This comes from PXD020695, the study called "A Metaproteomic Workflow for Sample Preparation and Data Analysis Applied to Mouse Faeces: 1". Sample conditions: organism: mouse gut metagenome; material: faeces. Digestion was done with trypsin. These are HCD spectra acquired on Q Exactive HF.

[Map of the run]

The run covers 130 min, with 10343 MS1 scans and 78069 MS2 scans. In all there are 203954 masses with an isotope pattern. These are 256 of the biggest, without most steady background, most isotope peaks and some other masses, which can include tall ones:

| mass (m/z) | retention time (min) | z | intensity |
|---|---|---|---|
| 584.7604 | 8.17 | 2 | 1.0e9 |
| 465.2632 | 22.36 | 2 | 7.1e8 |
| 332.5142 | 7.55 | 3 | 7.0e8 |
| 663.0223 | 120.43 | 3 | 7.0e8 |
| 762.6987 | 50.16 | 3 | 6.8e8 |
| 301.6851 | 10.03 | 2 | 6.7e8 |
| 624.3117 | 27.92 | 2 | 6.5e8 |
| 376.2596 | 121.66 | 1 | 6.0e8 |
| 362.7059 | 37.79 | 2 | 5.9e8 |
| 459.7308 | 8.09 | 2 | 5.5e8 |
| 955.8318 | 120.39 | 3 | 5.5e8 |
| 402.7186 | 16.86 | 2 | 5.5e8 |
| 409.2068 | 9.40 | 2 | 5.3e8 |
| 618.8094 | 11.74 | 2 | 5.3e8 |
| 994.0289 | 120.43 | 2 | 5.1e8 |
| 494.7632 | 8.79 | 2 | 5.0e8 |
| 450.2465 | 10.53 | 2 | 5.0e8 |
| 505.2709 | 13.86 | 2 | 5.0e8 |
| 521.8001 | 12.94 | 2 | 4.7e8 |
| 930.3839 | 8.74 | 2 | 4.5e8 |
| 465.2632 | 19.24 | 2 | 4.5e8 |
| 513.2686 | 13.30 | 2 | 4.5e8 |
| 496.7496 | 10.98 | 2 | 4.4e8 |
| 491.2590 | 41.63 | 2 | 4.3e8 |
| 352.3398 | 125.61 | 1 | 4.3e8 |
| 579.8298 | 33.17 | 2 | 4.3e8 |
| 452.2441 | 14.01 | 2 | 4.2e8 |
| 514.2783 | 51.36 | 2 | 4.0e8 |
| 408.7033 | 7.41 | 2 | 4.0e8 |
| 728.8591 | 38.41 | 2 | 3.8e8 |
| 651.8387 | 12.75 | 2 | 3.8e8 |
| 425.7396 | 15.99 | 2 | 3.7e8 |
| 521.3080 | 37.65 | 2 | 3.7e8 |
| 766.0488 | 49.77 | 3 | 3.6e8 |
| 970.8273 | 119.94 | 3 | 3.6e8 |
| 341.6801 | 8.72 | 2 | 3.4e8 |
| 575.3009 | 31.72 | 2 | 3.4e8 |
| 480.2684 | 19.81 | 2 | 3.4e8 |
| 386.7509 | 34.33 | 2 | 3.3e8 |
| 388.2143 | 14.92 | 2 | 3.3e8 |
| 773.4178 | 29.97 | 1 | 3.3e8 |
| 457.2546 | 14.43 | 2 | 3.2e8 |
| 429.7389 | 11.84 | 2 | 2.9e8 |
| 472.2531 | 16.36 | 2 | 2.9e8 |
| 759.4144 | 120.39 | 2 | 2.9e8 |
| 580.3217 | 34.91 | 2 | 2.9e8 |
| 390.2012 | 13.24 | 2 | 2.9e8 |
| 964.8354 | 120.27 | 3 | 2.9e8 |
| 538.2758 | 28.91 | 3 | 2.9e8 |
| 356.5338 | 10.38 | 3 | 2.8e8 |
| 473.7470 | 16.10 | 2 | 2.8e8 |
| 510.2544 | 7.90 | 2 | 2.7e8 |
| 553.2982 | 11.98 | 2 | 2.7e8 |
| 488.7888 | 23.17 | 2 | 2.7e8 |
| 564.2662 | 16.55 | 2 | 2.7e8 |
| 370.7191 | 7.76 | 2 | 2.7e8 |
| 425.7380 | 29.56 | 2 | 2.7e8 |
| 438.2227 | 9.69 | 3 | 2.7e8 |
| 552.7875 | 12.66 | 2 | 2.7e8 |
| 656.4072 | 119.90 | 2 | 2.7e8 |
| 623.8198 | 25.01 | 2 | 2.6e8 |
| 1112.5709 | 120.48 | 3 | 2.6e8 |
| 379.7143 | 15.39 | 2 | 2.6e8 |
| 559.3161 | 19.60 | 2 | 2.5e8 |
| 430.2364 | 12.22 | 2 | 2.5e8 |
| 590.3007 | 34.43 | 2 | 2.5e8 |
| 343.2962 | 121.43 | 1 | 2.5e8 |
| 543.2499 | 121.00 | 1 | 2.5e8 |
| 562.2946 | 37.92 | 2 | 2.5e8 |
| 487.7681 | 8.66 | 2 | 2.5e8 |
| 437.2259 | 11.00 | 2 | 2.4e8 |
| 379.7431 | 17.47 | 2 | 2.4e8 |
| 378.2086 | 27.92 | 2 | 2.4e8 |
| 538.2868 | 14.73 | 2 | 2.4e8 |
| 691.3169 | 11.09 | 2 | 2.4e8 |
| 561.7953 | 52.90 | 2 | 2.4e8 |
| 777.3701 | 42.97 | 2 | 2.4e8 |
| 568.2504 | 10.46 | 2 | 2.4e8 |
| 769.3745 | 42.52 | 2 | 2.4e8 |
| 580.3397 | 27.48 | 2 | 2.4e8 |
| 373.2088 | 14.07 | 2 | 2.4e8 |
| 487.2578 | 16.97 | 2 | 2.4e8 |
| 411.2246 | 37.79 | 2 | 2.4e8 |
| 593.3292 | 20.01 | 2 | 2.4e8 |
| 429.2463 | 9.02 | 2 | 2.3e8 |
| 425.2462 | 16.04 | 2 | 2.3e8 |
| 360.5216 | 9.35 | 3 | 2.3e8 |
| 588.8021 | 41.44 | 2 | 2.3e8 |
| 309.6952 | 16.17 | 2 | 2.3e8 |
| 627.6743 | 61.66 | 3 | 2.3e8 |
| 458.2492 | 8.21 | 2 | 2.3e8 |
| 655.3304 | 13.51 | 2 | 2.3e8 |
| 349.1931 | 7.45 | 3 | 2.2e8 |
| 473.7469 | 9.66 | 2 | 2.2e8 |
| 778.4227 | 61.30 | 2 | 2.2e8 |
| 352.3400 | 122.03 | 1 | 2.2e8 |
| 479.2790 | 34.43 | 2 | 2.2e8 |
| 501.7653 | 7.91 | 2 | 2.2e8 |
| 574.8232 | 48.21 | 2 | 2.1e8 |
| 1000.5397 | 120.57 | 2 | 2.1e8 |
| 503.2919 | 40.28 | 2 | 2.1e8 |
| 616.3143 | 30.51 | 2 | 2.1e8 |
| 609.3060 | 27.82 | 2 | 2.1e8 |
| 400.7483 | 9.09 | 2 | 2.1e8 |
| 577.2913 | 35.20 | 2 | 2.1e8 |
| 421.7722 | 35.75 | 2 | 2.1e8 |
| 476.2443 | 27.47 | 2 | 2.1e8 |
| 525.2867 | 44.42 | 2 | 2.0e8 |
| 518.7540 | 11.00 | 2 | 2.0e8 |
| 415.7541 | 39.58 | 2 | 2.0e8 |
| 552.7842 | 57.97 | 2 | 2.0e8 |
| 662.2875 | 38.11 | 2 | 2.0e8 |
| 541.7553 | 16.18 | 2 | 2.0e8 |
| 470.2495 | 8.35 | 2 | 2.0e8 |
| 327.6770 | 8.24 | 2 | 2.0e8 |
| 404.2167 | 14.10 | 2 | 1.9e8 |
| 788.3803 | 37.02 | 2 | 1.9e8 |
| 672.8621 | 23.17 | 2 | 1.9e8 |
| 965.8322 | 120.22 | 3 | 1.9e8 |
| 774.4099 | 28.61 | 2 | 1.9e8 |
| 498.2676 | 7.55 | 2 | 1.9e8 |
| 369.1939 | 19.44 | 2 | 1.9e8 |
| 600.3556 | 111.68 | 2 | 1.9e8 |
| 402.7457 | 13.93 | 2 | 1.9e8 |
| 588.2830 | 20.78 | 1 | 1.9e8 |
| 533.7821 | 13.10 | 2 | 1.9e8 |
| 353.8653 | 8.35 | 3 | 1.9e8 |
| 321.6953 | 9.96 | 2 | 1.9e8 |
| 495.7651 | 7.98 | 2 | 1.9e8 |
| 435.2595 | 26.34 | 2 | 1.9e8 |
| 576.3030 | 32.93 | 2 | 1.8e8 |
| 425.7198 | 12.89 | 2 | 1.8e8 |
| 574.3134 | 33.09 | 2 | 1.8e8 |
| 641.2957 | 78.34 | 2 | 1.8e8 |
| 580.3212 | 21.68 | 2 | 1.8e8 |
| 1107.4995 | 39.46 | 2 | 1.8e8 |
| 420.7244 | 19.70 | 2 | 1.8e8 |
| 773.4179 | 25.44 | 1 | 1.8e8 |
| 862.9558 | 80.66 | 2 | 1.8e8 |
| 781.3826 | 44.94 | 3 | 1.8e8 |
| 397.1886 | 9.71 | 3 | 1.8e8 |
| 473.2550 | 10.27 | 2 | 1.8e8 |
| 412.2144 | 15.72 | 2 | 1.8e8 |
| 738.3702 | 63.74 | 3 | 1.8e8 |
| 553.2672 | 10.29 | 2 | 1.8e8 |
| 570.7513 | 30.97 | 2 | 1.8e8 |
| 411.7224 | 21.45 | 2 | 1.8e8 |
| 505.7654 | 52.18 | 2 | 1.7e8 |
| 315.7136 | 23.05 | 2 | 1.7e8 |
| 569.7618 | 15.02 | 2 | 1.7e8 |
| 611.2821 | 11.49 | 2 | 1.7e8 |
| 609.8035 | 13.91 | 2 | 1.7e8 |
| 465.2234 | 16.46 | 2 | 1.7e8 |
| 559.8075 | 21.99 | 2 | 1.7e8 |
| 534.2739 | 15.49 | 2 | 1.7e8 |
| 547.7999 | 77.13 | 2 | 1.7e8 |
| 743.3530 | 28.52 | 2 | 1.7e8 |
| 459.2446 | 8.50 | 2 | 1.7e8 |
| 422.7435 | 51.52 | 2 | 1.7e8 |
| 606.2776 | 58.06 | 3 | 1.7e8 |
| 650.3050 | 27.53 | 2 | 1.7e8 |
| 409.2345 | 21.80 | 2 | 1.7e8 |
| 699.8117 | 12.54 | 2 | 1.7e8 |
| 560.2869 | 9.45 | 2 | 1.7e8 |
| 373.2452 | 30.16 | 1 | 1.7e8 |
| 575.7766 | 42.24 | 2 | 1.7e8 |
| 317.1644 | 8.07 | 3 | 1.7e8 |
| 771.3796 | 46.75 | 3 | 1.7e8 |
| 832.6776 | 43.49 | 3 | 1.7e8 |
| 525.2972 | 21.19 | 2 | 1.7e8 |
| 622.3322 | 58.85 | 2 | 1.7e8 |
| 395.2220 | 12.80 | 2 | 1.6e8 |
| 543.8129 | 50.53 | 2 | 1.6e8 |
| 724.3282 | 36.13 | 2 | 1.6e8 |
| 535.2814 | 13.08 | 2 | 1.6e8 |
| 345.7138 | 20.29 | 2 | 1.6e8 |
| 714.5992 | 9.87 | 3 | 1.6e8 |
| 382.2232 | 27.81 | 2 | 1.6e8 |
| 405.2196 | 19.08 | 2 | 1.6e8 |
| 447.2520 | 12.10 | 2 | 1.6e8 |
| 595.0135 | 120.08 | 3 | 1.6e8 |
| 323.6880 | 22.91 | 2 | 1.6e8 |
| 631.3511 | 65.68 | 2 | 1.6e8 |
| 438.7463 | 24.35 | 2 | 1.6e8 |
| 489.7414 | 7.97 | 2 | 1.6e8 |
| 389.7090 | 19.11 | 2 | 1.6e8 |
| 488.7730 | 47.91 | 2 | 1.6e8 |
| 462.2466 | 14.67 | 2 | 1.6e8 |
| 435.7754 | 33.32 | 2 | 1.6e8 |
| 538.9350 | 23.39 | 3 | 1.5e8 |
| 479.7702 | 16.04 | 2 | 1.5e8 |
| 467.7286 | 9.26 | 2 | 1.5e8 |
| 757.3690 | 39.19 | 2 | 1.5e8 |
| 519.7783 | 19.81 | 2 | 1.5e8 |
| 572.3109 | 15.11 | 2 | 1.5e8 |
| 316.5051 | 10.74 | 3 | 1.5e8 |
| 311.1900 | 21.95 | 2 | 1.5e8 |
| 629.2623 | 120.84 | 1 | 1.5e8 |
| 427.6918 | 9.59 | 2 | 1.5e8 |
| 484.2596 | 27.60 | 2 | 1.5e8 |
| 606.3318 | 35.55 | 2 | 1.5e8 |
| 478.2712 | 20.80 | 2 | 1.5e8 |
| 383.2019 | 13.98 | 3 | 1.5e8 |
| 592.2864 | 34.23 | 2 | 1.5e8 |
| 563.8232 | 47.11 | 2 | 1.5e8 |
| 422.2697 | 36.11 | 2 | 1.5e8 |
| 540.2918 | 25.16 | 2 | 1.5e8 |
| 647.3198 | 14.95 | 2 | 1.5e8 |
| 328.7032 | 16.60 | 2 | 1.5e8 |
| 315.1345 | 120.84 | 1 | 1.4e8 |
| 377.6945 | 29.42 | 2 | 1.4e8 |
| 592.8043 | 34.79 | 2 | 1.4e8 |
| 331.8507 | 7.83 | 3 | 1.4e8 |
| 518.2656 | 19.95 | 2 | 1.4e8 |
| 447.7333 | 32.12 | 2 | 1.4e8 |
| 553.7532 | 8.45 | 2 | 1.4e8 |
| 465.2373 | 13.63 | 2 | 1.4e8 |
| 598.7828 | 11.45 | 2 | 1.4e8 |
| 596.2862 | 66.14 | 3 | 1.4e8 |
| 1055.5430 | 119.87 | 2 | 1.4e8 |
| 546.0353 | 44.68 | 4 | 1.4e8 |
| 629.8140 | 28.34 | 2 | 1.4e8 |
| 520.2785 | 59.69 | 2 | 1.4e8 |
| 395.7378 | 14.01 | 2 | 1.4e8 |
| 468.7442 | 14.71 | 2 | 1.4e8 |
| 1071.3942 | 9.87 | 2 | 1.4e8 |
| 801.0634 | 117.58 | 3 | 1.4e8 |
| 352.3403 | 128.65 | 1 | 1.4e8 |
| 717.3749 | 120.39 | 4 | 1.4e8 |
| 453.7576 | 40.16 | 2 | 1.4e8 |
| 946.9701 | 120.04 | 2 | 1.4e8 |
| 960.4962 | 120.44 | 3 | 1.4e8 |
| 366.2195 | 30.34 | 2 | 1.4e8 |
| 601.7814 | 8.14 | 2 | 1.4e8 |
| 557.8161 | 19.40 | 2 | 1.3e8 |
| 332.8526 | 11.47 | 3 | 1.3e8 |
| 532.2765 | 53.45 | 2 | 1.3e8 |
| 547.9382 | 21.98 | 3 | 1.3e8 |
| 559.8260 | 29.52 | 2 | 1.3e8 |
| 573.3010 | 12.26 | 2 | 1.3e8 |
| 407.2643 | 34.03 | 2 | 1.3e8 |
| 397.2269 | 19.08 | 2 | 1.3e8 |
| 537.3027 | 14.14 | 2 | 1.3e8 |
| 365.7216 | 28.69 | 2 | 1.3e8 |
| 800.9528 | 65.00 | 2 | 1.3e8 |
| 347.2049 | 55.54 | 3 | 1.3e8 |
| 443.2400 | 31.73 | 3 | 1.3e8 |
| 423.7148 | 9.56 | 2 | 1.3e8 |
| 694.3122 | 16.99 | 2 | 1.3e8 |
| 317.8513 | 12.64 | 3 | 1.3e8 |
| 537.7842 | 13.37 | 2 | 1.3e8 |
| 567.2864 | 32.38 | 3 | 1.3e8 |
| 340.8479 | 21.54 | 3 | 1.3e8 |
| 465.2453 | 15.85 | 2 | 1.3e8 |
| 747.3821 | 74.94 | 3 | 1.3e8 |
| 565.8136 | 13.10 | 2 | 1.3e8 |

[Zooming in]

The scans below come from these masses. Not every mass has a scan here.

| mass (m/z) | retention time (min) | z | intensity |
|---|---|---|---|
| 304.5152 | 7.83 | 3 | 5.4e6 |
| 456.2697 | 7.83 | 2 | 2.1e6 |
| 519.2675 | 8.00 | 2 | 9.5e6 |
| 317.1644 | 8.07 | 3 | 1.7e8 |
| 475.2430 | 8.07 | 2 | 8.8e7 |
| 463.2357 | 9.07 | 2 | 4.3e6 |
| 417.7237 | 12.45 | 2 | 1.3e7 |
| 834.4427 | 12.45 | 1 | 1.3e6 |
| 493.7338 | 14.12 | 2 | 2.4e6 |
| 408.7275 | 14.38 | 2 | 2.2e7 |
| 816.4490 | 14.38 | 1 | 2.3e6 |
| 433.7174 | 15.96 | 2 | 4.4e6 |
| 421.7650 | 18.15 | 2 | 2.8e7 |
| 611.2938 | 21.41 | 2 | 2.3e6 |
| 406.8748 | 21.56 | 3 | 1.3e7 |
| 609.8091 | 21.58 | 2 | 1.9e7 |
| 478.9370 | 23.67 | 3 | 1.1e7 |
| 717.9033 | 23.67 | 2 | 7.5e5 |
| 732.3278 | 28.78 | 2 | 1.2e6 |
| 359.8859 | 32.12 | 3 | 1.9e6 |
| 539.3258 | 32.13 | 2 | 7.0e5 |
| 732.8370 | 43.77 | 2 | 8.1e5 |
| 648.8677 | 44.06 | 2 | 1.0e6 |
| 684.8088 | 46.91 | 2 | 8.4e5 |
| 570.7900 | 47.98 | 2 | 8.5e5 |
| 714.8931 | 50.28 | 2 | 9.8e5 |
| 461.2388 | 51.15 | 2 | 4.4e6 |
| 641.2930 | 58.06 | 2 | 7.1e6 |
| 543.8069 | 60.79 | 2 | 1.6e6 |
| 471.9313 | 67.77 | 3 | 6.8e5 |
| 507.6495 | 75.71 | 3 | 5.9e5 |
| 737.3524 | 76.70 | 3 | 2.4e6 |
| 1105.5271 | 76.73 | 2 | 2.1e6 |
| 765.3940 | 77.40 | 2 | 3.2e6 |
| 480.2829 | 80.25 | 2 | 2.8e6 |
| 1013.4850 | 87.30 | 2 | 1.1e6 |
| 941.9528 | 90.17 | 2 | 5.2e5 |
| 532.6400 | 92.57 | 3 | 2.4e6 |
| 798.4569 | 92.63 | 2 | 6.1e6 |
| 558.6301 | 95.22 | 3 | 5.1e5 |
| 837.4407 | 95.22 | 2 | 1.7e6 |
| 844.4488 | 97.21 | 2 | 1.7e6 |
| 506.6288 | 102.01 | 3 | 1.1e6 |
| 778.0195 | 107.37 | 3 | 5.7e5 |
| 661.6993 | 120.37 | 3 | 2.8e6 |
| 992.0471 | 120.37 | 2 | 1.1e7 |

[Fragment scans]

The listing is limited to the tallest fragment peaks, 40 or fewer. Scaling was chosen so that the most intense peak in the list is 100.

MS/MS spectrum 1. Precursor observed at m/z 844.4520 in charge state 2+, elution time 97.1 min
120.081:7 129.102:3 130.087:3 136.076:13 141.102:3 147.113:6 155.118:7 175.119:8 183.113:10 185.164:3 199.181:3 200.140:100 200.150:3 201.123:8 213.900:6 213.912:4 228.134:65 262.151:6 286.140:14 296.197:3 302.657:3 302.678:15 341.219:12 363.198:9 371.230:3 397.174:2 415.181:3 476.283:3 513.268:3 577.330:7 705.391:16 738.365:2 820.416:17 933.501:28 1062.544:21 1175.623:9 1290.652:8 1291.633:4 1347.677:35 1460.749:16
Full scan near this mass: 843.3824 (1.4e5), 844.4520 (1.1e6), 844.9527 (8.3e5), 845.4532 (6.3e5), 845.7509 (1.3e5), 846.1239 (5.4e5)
Ion assignments: none made
Call: no peptide assigned

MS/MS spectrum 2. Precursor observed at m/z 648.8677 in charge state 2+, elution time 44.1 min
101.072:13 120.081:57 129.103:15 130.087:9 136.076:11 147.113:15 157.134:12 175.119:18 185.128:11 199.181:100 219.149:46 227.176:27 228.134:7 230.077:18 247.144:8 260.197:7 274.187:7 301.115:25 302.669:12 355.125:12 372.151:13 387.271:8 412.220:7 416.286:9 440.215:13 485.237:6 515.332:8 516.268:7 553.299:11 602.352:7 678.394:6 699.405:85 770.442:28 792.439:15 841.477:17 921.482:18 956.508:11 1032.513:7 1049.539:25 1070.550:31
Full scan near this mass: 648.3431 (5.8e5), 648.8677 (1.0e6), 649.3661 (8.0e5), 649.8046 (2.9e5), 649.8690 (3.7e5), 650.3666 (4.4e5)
Ion assignments: none made
Call: unassigned

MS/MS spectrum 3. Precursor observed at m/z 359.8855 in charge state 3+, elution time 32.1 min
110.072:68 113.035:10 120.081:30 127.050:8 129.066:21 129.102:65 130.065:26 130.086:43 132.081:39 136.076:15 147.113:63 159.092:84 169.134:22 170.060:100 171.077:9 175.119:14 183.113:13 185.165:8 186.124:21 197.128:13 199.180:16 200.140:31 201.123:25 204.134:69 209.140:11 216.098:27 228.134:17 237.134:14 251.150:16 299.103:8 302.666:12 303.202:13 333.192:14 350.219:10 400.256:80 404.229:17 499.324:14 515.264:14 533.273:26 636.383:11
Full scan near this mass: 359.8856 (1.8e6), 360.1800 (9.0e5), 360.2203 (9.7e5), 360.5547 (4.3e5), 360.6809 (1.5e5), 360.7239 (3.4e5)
Ion assignments: y1 = 147.113 | y2 = 204.134 | y3 = 303.202 | y4 = 400.256 | y5 = 499.324 | y6 = 636.383 | b2 = 216.098 | y1-H2O = 129.102 | y1-NH3 = 130.086 | y2-H2O = 186.124 | internal IHV = 350.219 | imm H = 110.072
Call: TNIIHVPVGK
How sure: very high, 99%

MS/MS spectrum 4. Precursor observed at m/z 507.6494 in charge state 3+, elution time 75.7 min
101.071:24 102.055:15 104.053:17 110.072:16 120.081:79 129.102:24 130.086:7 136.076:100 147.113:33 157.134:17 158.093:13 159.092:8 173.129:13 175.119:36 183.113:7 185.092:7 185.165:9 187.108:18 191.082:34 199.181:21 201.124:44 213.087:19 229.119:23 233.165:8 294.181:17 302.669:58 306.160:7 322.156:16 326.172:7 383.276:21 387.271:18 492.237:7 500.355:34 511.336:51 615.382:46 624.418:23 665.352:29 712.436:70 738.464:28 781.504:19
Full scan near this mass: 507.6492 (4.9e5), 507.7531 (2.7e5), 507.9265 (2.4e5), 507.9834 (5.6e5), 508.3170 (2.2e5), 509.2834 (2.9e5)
Ion assignments: y1 = 175.119 | y3 = 387.271 | y4 = 500.355 | y5 = 615.382 | y6 = 712.436 | b3 = 383.276 | b4 = 511.336 | b5 = 624.418 | b6 = 738.464 | y1-NH3 = 158.093 | internal PDI = 326.172 | imm Q = 101.071
Call: RLIQLNAPDIIVR
How sure: very high, 99%

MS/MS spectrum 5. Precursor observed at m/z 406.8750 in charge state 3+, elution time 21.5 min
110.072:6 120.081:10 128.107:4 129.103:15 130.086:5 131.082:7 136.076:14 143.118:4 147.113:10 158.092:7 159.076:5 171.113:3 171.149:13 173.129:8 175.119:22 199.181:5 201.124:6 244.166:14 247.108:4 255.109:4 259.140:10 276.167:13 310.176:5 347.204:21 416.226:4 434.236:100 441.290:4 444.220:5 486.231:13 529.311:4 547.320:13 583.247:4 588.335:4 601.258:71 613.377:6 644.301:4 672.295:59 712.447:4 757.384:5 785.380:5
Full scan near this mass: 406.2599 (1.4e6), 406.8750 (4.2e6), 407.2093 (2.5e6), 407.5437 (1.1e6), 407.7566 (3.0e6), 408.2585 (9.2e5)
Ion assignments: y1 = 175.119 | y2 = 276.167 | y3 = 347.204 | y4 = 434.236 | y5 = 547.320 | b4 = 486.231 | b5 = 601.258 | b6 = 672.295 | b7 = 785.380 | y1-NH3 = 158.092 | y2-NH3 = 259.140 | y4-H2O = 416.226 | y5-H2O = 529.311 | b2-NH3 = 255.109 | b5-H2O = 583.247 | a6 = 644.301 | a7 = 757.384 | internal SA-CO = 131.082 | internal SA = 159.076 | internal LS-CO = 173.129 | internal LS = 201.124
Call: DRVDDALSATR
How sure: very high, 99%

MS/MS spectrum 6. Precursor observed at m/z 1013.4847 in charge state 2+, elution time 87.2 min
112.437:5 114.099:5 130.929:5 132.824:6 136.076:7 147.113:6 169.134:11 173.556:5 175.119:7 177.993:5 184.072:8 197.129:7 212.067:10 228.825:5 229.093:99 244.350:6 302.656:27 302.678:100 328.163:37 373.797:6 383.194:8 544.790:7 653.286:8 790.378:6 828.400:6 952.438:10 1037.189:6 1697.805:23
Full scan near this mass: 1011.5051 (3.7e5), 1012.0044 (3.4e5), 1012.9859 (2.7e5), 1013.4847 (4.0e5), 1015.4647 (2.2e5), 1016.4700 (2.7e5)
Ion assignments: y1 = 175.119 | y5 = 653.286 | y8 = 952.438 | y15 = 1697.805 | b2 = 229.093 | b3 = 328.163 | b2-NH3 = 212.067 | internal VP-CO = 169.134 | internal VP = 197.129 | internal PVGE = 383.194 | imm Y = 136.076
Call: NNVPVGESYIAEVEGYER picked at isotope +1
How sure: high, 90%

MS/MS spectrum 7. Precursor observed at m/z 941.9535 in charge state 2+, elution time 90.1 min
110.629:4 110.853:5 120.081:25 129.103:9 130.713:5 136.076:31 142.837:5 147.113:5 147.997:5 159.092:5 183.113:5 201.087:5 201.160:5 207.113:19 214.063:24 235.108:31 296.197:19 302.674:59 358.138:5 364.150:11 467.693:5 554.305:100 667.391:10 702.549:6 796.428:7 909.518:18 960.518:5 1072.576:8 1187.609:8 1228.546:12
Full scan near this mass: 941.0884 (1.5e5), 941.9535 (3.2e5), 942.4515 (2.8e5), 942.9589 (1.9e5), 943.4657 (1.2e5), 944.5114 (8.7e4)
Ion assignments: y5 = 554.305 | y6 = 667.391 | y7 = 796.428 | y8 = 909.518 | y9 = 1072.576 | y10 = 1187.609 | b2 = 235.108 | b3 = 364.150 | a2 = 207.113 | internal EA = 201.087 | imm F = 120.081 | imm Y = 136.076
Call: AYEAFNDYLEIPANPR
How sure: very high, 99%

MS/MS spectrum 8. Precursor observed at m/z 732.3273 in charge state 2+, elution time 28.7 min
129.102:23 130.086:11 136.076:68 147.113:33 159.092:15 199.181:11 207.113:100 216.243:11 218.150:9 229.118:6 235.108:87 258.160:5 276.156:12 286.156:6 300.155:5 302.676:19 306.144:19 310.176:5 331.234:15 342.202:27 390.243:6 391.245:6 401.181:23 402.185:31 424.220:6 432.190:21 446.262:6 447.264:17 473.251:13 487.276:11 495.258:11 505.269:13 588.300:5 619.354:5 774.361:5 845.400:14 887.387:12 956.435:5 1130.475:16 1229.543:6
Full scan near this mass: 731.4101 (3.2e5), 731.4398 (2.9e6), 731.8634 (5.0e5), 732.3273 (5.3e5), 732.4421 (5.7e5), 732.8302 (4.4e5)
Ion assignments: y1 = 147.113 | y2 = 310.176 | y3 = 424.220 | y4 = 495.258 | y7 = 887.387 | y9 = 1130.475 | y10 = 1229.543 | b2 = 235.108 | y1-H2O = 129.102 | y1-NH3 = 130.086 | a2 = 207.113 | imm Y = 136.076
Call: AYVDQDNYANYK
How sure: very high, 99%

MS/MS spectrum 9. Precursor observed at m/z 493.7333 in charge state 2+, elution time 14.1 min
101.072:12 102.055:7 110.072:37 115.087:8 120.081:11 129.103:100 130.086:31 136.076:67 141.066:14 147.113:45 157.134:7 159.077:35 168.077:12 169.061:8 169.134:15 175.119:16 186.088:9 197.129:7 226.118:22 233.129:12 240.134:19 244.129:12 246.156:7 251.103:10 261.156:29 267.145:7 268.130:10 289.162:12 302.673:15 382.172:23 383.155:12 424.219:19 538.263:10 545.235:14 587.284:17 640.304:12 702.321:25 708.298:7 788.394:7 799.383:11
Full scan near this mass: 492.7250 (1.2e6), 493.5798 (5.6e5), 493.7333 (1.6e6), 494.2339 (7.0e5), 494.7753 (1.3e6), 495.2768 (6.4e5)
Ion assignments: y1 = 147.113 | y2 = 261.156 | y3 = 424.219 | y4 = 587.284 | b2 = 186.088 | y1-H2O = 129.103 | y1-NH3 = 130.086 | y2-NH3 = 244.129 | b2-H2O = 168.077 | b2-NH3 = 169.061 | b3-H2O = 267.145 | b3-NH3 = 268.130 | b4-H2O = 382.172 | b4-NH3 = 383.155 | b5-H2O = 545.235 | b6-H2O = 708.298 | a1 = 101.072 | imm Y = 136.076
Call: QGVDYYNK
How sure: very high, 99%

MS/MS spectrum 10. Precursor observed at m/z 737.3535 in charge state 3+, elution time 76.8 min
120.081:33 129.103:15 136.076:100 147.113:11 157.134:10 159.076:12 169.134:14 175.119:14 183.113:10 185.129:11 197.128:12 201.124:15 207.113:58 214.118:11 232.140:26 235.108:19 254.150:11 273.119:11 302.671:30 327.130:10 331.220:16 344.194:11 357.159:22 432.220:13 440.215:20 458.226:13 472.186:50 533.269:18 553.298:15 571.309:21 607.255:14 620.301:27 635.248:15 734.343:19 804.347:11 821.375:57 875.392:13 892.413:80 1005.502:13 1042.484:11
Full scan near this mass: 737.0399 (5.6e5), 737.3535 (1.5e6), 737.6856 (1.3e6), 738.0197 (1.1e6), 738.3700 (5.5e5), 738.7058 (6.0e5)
Ion assignments: y1 = 175.119 | y2 = 232.140 | y4 = 432.220 | y5 = 533.269 | y6 = 620.301 | y7 = 734.343 | y8 = 821.375 | y9 = 892.413 | y10 = 1005.502 | b2 = 201.124 | b5 = 458.226 | b6 = 571.309 | b10 = 1042.484 | y8-NH3 = 804.347 | y9-NH3 = 875.392 | b2-H2O = 183.113 | b3-H2O = 254.150 | b5-H2O = 440.215 | b6-H2O = 553.298 | internal IA-CO = 157.134 | internal SA = 159.076 | internal IA = 185.129 | internal ASN = 273.119 | internal PMQ = 357.159 | internal PMQD = 472.186 | internal PMQDY = 635.248 | imm Y = 136.076
Call: LSAEGLPMQDYIASNSTAEGR
How sure: very high, 99%

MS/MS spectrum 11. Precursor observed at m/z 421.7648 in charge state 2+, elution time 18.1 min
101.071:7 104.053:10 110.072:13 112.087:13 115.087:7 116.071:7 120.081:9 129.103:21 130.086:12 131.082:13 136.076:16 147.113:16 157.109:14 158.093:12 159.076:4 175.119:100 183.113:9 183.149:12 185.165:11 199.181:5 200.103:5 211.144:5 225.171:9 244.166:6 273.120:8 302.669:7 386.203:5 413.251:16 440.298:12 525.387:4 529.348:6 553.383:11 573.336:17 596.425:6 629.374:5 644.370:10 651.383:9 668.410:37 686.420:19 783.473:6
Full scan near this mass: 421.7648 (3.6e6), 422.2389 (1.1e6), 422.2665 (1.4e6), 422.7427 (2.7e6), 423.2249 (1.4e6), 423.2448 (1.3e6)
Ion assignments: y1 = 175.119 | y5 = 573.336 | y6 = 686.420 | b4 = 440.298 | b5 = 553.383 | b6 = 668.410 | y1-H2O = 157.109 | y1-NH3 = 158.093 | y2-NH3 = 273.120 | y3-NH3 = 386.203 | b6-NH3 = 651.383 | a5 = 525.387 | p-NH3++ = 413.251 | imm R-NH3 = 112.087
Call: RIAVLDR
How sure: very high, 99%

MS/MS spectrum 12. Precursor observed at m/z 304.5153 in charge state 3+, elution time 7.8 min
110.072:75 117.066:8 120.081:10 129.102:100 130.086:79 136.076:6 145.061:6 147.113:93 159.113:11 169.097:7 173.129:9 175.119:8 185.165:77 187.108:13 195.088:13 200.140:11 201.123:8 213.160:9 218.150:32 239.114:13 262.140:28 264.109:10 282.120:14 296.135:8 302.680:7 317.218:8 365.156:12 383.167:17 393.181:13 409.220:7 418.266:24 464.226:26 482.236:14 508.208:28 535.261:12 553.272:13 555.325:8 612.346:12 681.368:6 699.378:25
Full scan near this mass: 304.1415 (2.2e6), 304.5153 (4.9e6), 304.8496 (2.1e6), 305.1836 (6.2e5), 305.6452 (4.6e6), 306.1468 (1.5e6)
Ion assignments: y1 = 147.113 | y2 = 218.150 | y3 = 317.218 | y3++ = 159.113 | y4 = 418.266 | y5 = 555.325 | y6 = 612.346 | y7 = 699.378 | b2 = 213.160 | y1-H2O = 129.102 | y1-NH3 = 130.086 | y2-H2O = 200.140 | y2-NH3 = 201.123 | y7-H2O = 681.368 | a2 = 185.165 | internal SG-CO = 117.066 | internal SG = 145.061 | internal VS-H2O = 169.097 | internal VS = 187.108 | internal GH = 195.088 | internal HT = 239.114 | internal SGH-H2O = 264.109 | internal SGH = 282.120 | internal GHT = 296.135 | internal SGHT = 383.167 | internal HTVA = 409.220 | imm H = 110.072
Call: LVSGHTVAK
How sure: very high, 99%

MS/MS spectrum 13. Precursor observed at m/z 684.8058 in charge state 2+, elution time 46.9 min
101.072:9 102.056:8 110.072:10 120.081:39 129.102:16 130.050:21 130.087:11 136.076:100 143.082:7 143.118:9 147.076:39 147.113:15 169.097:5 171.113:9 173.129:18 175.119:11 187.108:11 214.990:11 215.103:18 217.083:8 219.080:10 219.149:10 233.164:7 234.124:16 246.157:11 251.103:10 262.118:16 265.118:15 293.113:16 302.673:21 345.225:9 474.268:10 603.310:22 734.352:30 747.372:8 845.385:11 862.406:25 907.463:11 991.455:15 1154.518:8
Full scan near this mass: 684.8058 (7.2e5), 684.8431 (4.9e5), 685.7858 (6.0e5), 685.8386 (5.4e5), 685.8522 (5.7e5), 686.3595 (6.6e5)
Ion assignments: y1 = 175.119 | y2 = 246.157 | y3 = 345.225 | y4 = 474.268 | y5 = 603.310 | y6 = 734.352 | y7 = 862.406 | y8 = 991.455 | y9 = 1154.518 | b2 = 215.103 | y7-NH3 = 845.385 | a2 = 187.108 | internal VA-CO = 143.118 | internal VA = 171.113 | internal YE-CO = 265.118 | internal YE = 293.113 | imm Q = 101.072 | imm E = 102.056 | imm Y = 136.076
Call: VDYEQMEEVAR
How sure: high, 90%

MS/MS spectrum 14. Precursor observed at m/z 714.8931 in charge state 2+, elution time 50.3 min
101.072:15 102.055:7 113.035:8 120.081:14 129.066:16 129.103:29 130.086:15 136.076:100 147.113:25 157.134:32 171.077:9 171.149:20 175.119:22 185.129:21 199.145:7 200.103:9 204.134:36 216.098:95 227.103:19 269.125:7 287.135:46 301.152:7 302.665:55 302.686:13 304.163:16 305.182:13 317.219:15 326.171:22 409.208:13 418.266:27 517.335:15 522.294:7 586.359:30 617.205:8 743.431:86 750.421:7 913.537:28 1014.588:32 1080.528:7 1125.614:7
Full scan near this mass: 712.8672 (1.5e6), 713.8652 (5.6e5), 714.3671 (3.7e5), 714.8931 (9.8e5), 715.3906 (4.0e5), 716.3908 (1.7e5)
Ion assignments: y1 = 147.113 | y2 = 204.134 | y3 = 317.219 | y4 = 418.266 | y5 = 517.335 | y7 = 743.431 | y9 = 913.537 | y10 = 1014.588 | b2 = 216.098 | b3 = 287.135 | y1-H2O = 129.103 | y1-NH3 = 130.086 | y11-NH3 = 1125.614 | b3-H2O = 269.125 | internal AQ = 200.103 | internal PE = 227.103 | internal AQT = 301.152 | internal PEV = 326.171 | imm Q = 101.072 | imm E = 102.055
Call: TNAQTGLPEVTIGK
How sure: very high, 99%

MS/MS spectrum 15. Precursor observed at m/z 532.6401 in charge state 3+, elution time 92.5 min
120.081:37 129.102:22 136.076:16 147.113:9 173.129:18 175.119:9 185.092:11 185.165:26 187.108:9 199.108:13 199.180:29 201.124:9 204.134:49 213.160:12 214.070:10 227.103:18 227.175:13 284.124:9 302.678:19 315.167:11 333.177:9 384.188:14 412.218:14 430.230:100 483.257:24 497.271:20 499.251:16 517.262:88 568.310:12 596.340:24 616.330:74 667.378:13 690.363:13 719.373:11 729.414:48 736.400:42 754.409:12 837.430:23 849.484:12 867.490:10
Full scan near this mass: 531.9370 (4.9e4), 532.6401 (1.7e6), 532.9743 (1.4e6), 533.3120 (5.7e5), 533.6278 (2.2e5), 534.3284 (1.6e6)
Ion assignments: y1 = 147.113 | y2 = 204.134 | y3 = 333.177 | y4 = 430.230 | y5 = 517.262 | y6 = 616.330 | y7 = 729.414 | b5 = 483.257 | b6 = 596.340 | b7 = 667.378 | b8 = 754.409 | b9 = 867.490 | y1-H2O = 129.102 | y2-NH3 = 187.108 | y3-H2O = 315.167 | y4-H2O = 412.218 | y5-H2O = 499.251 | b8-H2O = 736.400 | b9-H2O = 849.484 | internal SI-CO = 173.129 | internal SP = 185.092 | internal LV-CO = 185.165 | internal PT = 199.108 | internal IL-CO = 199.180 | internal SI = 201.124 | internal LV = 213.160 | internal PE = 227.103 | internal IL = 227.175 | internal PEG = 284.124 | internal PTAN = 384.188 | internal PTANL = 497.271 | internal PTANLA = 568.310
Call: VPTANLASILVSPEGK
How sure: very high, 98%

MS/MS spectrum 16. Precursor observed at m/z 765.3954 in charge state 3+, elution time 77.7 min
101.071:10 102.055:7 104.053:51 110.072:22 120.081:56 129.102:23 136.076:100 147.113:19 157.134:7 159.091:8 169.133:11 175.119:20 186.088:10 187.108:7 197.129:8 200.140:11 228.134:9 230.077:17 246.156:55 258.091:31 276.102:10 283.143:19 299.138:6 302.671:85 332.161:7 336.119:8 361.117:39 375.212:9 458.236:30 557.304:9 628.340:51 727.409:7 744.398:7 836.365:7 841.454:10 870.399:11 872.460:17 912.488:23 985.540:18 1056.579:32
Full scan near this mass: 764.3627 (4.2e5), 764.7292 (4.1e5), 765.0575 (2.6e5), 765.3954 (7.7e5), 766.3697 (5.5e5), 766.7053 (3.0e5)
Ion assignments: y1 = 175.119 | y2 = 246.156 | y4 = 458.236 | y5 = 557.304 | y6 = 628.340 | y7 = 727.409 | y8 = 841.454 | y9 = 912.488 | b2 = 187.108 | b8 = 870.399 | b3-H2O = 332.161 | imm Q = 101.071 | imm Y = 136.076
Call: VSYYGSNVPVSQVANVAVPDAR picked at isotope +2
How sure: high, 85%

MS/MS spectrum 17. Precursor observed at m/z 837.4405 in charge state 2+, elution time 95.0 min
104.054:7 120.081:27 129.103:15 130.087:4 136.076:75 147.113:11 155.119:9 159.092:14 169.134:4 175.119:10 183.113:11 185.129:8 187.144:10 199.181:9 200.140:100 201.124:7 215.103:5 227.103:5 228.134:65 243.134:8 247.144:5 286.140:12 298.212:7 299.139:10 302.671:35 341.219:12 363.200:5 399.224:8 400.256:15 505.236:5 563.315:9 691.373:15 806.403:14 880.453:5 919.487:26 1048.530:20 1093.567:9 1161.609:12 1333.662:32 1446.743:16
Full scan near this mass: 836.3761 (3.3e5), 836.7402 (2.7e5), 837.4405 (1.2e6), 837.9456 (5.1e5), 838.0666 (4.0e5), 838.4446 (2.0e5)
Ion assignments: y1 = 175.119 | y3 = 363.200 | y5 = 563.315 | y6 = 691.373 | y7 = 806.403 | y8 = 919.487 | y9 = 1048.530 | y10 = 1161.609 | y12 = 1333.662 | y13 = 1446.743 | b2 = 228.134 | b3 = 341.219 | a2 = 200.140 | internal SL-H2O = 183.113 | internal SL = 201.124 | internal LE = 243.134 | internal IGD = 286.140 | internal IIGD = 399.224
Call: NIIGDLELDQSLTSR
How sure: very high, 99%

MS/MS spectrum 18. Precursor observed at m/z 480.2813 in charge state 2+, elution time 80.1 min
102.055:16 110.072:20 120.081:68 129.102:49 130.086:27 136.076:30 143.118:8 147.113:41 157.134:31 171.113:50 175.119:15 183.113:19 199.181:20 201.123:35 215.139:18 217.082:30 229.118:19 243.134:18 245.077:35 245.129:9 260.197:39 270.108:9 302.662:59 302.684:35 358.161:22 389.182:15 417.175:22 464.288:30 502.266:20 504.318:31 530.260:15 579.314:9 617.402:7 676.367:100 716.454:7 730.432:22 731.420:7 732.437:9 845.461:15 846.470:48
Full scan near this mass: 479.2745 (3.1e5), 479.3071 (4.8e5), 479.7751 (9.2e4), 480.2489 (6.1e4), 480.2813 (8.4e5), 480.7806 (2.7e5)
Ion assignments: y1 = 147.113 | y2 = 260.197 | y4 = 464.288 | y5 = 579.314 | y6 = 676.367 | y8 = 846.470 | b2 = 171.113 | y1-H2O = 129.102 | y1-NH3 = 130.086 | a2 = 143.118 | internal PDG = 270.108 | internal PDGF = 417.175 | internal PDGFL = 530.260 | imm F = 120.081
Call: IGLPDGFLK
How sure: very high, 98%

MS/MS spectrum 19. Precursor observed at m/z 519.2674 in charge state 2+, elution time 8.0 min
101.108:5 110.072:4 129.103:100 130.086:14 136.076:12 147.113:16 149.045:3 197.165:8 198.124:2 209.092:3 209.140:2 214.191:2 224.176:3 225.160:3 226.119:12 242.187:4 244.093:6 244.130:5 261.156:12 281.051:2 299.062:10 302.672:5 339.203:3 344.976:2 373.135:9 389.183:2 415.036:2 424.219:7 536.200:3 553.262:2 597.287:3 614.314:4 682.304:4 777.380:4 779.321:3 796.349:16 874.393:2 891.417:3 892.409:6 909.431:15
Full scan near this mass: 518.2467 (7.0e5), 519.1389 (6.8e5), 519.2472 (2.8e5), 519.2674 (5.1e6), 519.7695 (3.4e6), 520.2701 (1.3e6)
Ion assignments: y1 = 147.113 | y2 = 261.156 | y3 = 424.219 | y4 = 553.262 | y5 = 682.304 | y6 = 796.349 | y7 = 909.431 | b2 = 242.187 | b5 = 614.314 | b6 = 777.380 | b7 = 891.417 | y1-H2O = 129.103 | y1-NH3 = 130.086 | y2-NH3 = 244.130 | y6-NH3 = 779.321 | y7-NH3 = 892.409 | b2-H2O = 224.176 | b2-NH3 = 225.160 | b3-NH3 = 339.203 | b5-NH3 = 597.287 | b7-NH3 = 874.393 | a1 = 101.108 | a2 = 214.191 | internal NE = 244.093 | internal NEE = 373.135 | internal NEEY = 536.200 | imm Y = 136.076
Call: KLNEEYNK
How sure: low, 50%
Other possibilities: KINEEYNK (low, 50%)
Leucine and isoleucine cannot be told apart here.

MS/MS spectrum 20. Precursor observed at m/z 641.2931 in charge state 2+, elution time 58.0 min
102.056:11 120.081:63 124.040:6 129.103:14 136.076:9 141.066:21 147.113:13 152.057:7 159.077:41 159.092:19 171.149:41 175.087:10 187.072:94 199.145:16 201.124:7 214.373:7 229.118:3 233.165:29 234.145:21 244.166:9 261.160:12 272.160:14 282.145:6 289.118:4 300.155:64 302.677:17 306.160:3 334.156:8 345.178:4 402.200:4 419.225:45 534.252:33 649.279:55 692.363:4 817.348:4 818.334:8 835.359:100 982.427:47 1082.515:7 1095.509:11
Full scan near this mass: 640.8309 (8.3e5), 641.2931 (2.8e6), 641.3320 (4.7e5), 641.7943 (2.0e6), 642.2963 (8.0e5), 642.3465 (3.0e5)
Ion assignments: y1 = 147.113 | y2 = 234.145 | y4 = 419.225 | y5 = 534.252 | y6 = 649.279 | y7 = 835.359 | y8 = 982.427 | y9 = 1095.509 | b2 = 187.072 | b3 = 300.155 | y1-H2O = 129.103 | y3-NH3 = 345.178 | y4-NH3 = 402.200 | y7-H2O = 817.348 | y7-NH3 = 818.334 | b3-H2O = 282.145 | a2 = 159.077 | a3 = 272.160 | internal LF-CO = 233.165 | internal LF = 261.160 | internal FW-CO = 306.160 | internal FW = 334.156 | imm E = 102.056 | imm F = 120.081 | imm W = 159.092
Call: GELFWDDGQSK
How sure: very high, 99%

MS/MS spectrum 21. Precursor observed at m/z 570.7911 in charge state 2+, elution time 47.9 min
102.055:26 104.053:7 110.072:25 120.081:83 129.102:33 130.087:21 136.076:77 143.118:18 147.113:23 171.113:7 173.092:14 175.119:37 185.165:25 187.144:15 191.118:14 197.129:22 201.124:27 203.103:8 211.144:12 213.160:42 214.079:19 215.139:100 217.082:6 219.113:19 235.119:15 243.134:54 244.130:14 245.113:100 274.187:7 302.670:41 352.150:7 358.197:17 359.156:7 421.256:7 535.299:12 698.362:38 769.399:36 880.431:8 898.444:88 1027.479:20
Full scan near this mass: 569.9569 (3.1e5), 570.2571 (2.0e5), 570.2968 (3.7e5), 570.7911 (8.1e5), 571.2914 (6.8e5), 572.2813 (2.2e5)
Ion assignments: y1 = 175.119 | y2 = 274.187 | y3 = 421.256 | y4 = 535.299 | y5 = 698.362 | y6 = 769.399 | y7 = 898.444 | y8 = 1027.479 | b2 = 243.134 | y7-H2O = 880.431 | a2 = 215.139 | imm E = 102.055 | imm F = 120.081 | imm Y = 136.076
Call: LEEAYNFVR
How sure: very high, 99%

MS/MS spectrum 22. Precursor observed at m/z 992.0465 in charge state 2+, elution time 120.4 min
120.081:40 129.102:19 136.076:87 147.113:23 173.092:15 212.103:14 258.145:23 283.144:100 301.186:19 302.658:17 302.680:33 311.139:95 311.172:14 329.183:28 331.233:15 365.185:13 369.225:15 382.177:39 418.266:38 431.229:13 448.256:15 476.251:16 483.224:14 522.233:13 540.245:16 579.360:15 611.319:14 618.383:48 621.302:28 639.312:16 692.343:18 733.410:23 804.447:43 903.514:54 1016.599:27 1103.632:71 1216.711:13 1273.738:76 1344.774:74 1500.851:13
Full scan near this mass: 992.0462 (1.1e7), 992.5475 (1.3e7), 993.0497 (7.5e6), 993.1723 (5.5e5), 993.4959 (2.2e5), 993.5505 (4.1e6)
Ion assignments: y1 = 147.113 | y3 = 331.233 | y4 = 418.266 | y6 = 618.383 | y7 = 733.410 | y8 = 804.447 | y9 = 903.514 | y16 = 1500.851 | b2 = 311.139 | b3 = 382.177 | b4 = 483.224 | b5 = 540.245 | y1-H2O = 129.102 | b5-H2O = 522.233 | a2 = 283.144 | internal AT = 173.092 | internal GLS = 258.145 | internal AGLS = 329.183 | imm F = 120.081 | imm Y = 136.076
Call: YFATGIAGLSVVADSLSAIK
How sure: very high, 98%

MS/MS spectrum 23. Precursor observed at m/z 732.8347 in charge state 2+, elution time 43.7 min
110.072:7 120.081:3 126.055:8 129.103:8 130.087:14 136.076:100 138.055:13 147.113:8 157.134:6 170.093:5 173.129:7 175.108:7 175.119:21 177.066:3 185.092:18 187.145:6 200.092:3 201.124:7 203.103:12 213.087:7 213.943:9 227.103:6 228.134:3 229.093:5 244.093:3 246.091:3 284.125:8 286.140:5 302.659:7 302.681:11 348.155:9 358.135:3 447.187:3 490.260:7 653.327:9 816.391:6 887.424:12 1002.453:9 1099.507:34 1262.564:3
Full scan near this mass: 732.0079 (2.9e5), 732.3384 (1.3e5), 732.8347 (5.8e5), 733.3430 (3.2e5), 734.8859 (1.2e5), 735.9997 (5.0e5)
Ion assignments: y1 = 175.119 | y4 = 490.260 | y5 = 653.327 | y6 = 816.391 | y7 = 887.424 | y8 = 1002.453 | y9 = 1099.507 | y10 = 1262.564 | b2 = 203.103 | b2-H2O = 185.092 | b3-H2O = 348.155 | a2 = 175.108 | internal TV-CO = 173.129 | internal TV = 201.124 | internal PD = 213.087 | internal PDA = 284.125 | internal YPDA = 447.187 | imm Y = 136.076
Call: TTYPDAYYTVDR
How sure: very high, 99%

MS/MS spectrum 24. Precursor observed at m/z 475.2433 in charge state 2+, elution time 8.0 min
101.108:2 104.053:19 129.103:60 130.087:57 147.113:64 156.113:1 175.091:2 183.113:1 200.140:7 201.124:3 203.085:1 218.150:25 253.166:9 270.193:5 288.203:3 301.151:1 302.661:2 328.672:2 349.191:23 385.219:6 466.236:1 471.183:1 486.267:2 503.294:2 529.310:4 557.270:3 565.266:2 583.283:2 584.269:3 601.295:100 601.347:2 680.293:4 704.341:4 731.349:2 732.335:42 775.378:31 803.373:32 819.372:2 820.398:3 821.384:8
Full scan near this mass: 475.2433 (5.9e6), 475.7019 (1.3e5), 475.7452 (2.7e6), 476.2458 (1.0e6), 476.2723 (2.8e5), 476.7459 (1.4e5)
Ion assignments: y1 = 147.113 | y2 = 218.150 | y3 = 349.191 | y5 = 565.266 | y6 = 680.293 | b2 = 270.193 | b3 = 385.219 | b4 = 486.267 | b5 = 601.295 | b5++ = 301.151 | b6 = 732.335 | b7 = 803.373 | y1-H2O = 129.103 | y1-NH3 = 130.087 | y2-H2O = 200.140 | y2-NH3 = 201.124 | y7-NH3 = 819.372 | b2-NH3 = 253.166 | b5-H2O = 583.283 | b5-NH3 = 584.269 | a6 = 704.341 | a7 = 775.378 | p-H2O++ = 466.236 | internal MA-CO = 175.091 | internal MA = 203.085 | imm K = 101.108 | imm M = 104.053
Call: IRDTDMAK
How sure: very high, 99%

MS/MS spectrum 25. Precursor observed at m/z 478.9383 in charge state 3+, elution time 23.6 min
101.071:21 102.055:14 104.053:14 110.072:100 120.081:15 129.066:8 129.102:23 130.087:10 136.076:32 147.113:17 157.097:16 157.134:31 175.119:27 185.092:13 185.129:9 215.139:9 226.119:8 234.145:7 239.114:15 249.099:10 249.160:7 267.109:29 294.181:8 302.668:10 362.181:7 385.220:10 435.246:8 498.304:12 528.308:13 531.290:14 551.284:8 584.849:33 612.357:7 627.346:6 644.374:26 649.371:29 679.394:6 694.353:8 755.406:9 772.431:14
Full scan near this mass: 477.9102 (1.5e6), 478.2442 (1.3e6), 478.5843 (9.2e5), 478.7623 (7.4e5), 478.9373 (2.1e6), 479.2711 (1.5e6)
Ion assignments: y1 = 175.119 | y10++ = 528.308 | y11++ = 584.849 | y12++ = 649.371 | b2 = 267.109 | y5-NH3 = 612.357 | b2-H2O = 249.099 | b3-H2O = 362.181 | a2 = 239.114 | internal AL-CO = 157.134 | internal AL = 185.129 | imm Q = 101.071 | imm E = 102.055 | imm H = 110.072
Call: HEIGQAAVNALRR
How sure: high, 90%

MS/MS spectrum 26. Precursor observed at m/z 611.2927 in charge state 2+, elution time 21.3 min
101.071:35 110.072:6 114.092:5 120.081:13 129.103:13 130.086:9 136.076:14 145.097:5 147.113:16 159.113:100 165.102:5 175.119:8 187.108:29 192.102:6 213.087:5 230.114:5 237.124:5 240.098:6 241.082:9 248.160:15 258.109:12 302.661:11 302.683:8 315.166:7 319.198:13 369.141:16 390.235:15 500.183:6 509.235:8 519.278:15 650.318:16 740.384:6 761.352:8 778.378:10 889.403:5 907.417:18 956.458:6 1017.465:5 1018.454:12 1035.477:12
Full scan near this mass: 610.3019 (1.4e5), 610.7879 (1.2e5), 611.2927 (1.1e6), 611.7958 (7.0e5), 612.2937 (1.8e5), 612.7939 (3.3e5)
Ion assignments: y1 = 147.113 | y2 = 248.160 | y3 = 319.198 | y4 = 390.235 | y5 = 519.278 | y6 = 650.318 | y7 = 778.378 | y8 = 907.417 | y9 = 1035.477 | b2 = 187.108 | b3 = 315.166 | y1-H2O = 129.103 | y1-NH3 = 130.086 | y7-NH3 = 761.352 | y8-H2O = 889.403 | y9-H2O = 1017.465 | y9-NH3 = 1018.454 | y9-H2O++ = 509.235 | a2 = 159.113 | internal QE-CO = 230.114 | internal QE-H2O = 240.098 | internal QE = 258.109 | imm Q = 101.071
Call: SVQEQMEAATK
How sure: very high, 99%

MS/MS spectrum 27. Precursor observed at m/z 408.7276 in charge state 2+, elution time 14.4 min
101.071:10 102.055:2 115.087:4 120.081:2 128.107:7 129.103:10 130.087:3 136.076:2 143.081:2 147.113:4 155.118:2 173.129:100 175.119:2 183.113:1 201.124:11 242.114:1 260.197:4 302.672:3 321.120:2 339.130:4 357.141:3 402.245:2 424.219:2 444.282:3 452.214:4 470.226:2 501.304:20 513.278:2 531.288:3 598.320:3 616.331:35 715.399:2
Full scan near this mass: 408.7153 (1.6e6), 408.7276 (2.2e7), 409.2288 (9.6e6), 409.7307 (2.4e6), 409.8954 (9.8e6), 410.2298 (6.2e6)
Ion assignments: y1 = 147.113 | y2 = 260.197 | y4 = 444.282 | y5 = 501.304 | y6 = 616.331 | y7 = 715.399 | b2 = 201.124 | b5 = 470.226 | y1-H2O = 129.103 | y1-NH3 = 130.087 | y6-H2O = 598.320 | b2-H2O = 183.113 | b5-H2O = 452.214 | a2 = 173.129 | internal GPS = 242.114 | internal DGPS = 357.141
Call: TVDGPSLK
How sure: very high, 99%

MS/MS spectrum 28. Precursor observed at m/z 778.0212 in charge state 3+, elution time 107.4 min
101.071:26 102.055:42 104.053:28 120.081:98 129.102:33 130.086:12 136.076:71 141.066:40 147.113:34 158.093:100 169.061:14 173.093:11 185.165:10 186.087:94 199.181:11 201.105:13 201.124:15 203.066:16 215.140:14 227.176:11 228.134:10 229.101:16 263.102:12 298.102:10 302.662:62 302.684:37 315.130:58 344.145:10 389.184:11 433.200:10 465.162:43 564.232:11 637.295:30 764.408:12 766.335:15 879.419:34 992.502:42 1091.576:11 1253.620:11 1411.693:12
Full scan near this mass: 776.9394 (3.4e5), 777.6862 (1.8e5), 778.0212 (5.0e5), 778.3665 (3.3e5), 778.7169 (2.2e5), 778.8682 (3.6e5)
Ion assignments: y1 = 147.113 | y6 = 764.408 | y8 = 992.502 | y10 = 1253.620 | y12 = 1411.693 | b2 = 186.087 | b3 = 315.130 | y1-H2O = 129.102 | y1-NH3 = 130.086 | b2-NH3 = 169.061 | b3-NH3 = 298.102 | a2 = 158.093 | internal VQ = 228.134 | internal LDD = 344.145 | imm Q = 101.071 | imm E = 102.055 | imm M = 104.053 | imm F = 120.081
Call: NAELDDMMGTFNEVQEGFRK picked at isotope +1
How sure: high, 90%

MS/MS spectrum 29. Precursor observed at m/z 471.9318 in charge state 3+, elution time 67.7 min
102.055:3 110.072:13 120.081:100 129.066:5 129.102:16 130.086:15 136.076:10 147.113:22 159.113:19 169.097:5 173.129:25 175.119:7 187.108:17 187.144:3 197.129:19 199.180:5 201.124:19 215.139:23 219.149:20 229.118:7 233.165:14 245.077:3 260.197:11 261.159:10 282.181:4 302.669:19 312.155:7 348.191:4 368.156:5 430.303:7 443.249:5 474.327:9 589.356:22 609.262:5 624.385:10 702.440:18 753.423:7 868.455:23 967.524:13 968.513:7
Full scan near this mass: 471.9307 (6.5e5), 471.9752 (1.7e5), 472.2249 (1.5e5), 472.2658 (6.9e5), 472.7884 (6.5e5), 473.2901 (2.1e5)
Ion assignments: y1 = 147.113 | y2 = 260.197 | y3++ = 187.144 | y4 = 430.303 | y6 = 624.385 | y7 = 753.423 | y8 = 868.455 | y9 = 967.524 | b2 = 187.108 | y1-H2O = 129.102 | y1-NH3 = 130.086 | b2-H2O = 169.097 | b3-H2O = 282.181 | a2 = 159.113 | internal SL-CO = 173.129 | internal SL = 201.124 | internal LF-CO = 233.165 | internal DE = 245.077 | internal LF = 261.159 | internal SLF = 348.191 | imm E = 102.055 | imm H = 110.072 | imm F = 120.081
Call: VSLFVDEGHGLIK
How sure: very high, 99%

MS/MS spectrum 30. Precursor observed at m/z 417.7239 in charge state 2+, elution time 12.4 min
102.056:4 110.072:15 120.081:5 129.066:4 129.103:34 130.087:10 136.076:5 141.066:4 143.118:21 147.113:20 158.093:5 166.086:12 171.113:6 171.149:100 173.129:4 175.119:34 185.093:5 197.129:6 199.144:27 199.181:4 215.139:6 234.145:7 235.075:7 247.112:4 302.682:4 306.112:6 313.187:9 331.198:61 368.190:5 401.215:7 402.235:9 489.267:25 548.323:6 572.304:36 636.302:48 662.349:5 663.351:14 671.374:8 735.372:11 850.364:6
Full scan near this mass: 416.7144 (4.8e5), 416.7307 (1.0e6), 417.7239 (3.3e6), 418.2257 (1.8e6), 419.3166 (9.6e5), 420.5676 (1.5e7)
Ion assignments: y1 = 147.113 | y2 = 234.145 | y3 = 331.198 | y4 = 402.235 | y5 = 489.267 | y6 = 636.302 | y7 = 735.372 | y7++ = 368.190 | b2 = 199.144 | y1-H2O = 129.103 | y1-NH3 = 130.087 | y3-H2O = 313.187 | y6-CH4SO = 572.304 | y7-CH4SO = 671.374 | a2 = 171.149 | internal PS = 185.093 | internal M[+15.9949]S = 235.075 | internal VM[+15.9949] = 247.112 | internal M[+15.9949]SA = 306.112
Call: VVM[+15.9949]SAPSK
How sure: very high, 99%

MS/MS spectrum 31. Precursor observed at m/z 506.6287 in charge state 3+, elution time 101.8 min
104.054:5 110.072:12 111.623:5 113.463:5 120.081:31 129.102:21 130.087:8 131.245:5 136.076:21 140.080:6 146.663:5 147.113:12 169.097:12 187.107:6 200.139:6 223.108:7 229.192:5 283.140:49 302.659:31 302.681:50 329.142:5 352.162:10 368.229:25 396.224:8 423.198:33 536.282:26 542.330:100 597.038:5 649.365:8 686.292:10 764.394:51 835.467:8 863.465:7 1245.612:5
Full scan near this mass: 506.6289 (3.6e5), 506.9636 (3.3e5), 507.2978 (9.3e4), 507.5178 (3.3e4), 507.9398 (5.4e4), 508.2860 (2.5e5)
Ion assignments: y1 = 147.113 | y5 = 542.330 | b3 = 352.162 | b4 = 423.198 | b5 = 536.282 | b6 = 649.365 | b7 = 764.394 | b8 = 863.465 | y1-H2O = 129.102 | y1-NH3 = 130.087 | a2 = 187.107 | a8 = 835.467 | internal PA = 169.097 | internal PAN = 283.140 | internal LPAN = 396.224 | imm H = 110.072
Call: DVHALLDVLPANIK
How sure: very high, 99%

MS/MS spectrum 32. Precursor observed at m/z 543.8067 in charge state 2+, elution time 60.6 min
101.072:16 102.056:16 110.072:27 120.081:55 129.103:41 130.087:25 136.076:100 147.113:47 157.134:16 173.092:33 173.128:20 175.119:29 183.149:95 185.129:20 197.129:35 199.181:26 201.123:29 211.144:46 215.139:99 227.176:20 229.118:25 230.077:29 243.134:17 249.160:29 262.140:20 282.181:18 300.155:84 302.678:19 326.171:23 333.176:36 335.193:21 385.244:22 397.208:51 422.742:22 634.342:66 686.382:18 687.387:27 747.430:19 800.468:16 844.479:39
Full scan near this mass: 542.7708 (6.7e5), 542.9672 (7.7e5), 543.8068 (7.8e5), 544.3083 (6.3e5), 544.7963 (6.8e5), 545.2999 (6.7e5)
Ion assignments: y1 = 147.113 | y3 = 335.193 | y6 = 634.342 | y7 = 747.430 | y8 = 844.479 | y8++ = 422.742 | b2 = 243.134 | y1-H2O = 129.103 | y1-NH3 = 130.087 | a1 = 102.056 | a2 = 215.139 | internal IDA = 300.155 | internal PID = 326.171 | internal PIDA = 397.208
Call: ELPIDAITSK
How sure: high, 90%

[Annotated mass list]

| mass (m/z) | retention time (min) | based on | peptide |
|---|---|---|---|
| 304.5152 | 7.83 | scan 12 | LVSGHTVAK |
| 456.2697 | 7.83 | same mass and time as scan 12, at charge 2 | LVSGHTVAK |
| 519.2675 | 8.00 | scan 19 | KLNEEYNK (I or L uncertain) |
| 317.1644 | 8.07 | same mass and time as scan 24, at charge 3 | IRDTDMAK |
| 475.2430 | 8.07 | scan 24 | IRDTDMAK |
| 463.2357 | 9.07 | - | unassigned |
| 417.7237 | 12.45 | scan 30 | VVM[+15.9949]SAPSK |
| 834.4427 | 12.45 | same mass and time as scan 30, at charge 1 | VVM[+15.9949]SAPSK |
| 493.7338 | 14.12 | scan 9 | QGVDYYNK |
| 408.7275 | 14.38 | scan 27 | TVDGPSLK |
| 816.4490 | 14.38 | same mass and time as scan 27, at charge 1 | TVDGPSLK |
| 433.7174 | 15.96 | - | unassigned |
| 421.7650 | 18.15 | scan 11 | RIAVLDR |
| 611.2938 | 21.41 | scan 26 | SVQEQMEAATK |
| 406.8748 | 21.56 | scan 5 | DRVDDALSATR |
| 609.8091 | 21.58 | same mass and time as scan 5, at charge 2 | DRVDDALSATR |
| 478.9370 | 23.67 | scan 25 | HEIGQAAVNALRR |
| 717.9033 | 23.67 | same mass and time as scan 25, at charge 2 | HEIGQAAVNALRR |
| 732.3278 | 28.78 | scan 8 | AYVDQDNYANYK |
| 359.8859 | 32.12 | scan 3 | TNIIHVPVGK |
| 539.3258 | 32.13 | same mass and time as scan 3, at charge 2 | TNIIHVPVGK |
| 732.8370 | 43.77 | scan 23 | TTYPDAYYTVDR |
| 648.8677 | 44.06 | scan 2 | unassigned |
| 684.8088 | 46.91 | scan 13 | VDYEQMEEVAR |
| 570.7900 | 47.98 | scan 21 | LEEAYNFVR |
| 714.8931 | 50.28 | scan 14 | TNAQTGLPEVTIGK |
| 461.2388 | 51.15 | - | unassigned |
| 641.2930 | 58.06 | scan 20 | GELFWDDGQSK |
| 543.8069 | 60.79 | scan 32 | ELPIDAITSK |
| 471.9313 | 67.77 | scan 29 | VSLFVDEGHGLIK |
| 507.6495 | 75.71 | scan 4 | RLIQLNAPDIIVR |
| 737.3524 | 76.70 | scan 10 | LSAEGLPMQDYIASNSTAEGR |
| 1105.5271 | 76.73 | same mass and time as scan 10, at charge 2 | LSAEGLPMQDYIASNSTAEGR |
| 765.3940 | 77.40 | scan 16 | VSYYGSNVPVSQVANVAVPDAR picked at isotope +2 |
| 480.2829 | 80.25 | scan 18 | IGLPDGFLK |
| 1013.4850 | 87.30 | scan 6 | NNVPVGESYIAEVEGYER picked at isotope +1 |
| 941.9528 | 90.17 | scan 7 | AYEAFNDYLEIPANPR |
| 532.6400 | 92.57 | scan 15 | VPTANLASILVSPEGK |
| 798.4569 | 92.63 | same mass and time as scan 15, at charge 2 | VPTANLASILVSPEGK |
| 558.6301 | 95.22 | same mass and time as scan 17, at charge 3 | NIIGDLELDQSLTSR |
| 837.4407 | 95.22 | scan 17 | NIIGDLELDQSLTSR |
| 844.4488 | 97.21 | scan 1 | unassigned |
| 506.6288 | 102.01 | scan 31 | DVHALLDVLPANIK |
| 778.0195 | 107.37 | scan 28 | NAELDDMMGTFNEVQEGFRK picked at isotope +1 |
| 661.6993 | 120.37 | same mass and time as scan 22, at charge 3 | YFATGIAGLSVVADSLSAIK |
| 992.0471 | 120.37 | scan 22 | YFATGIAGLSVVADSLSAIK |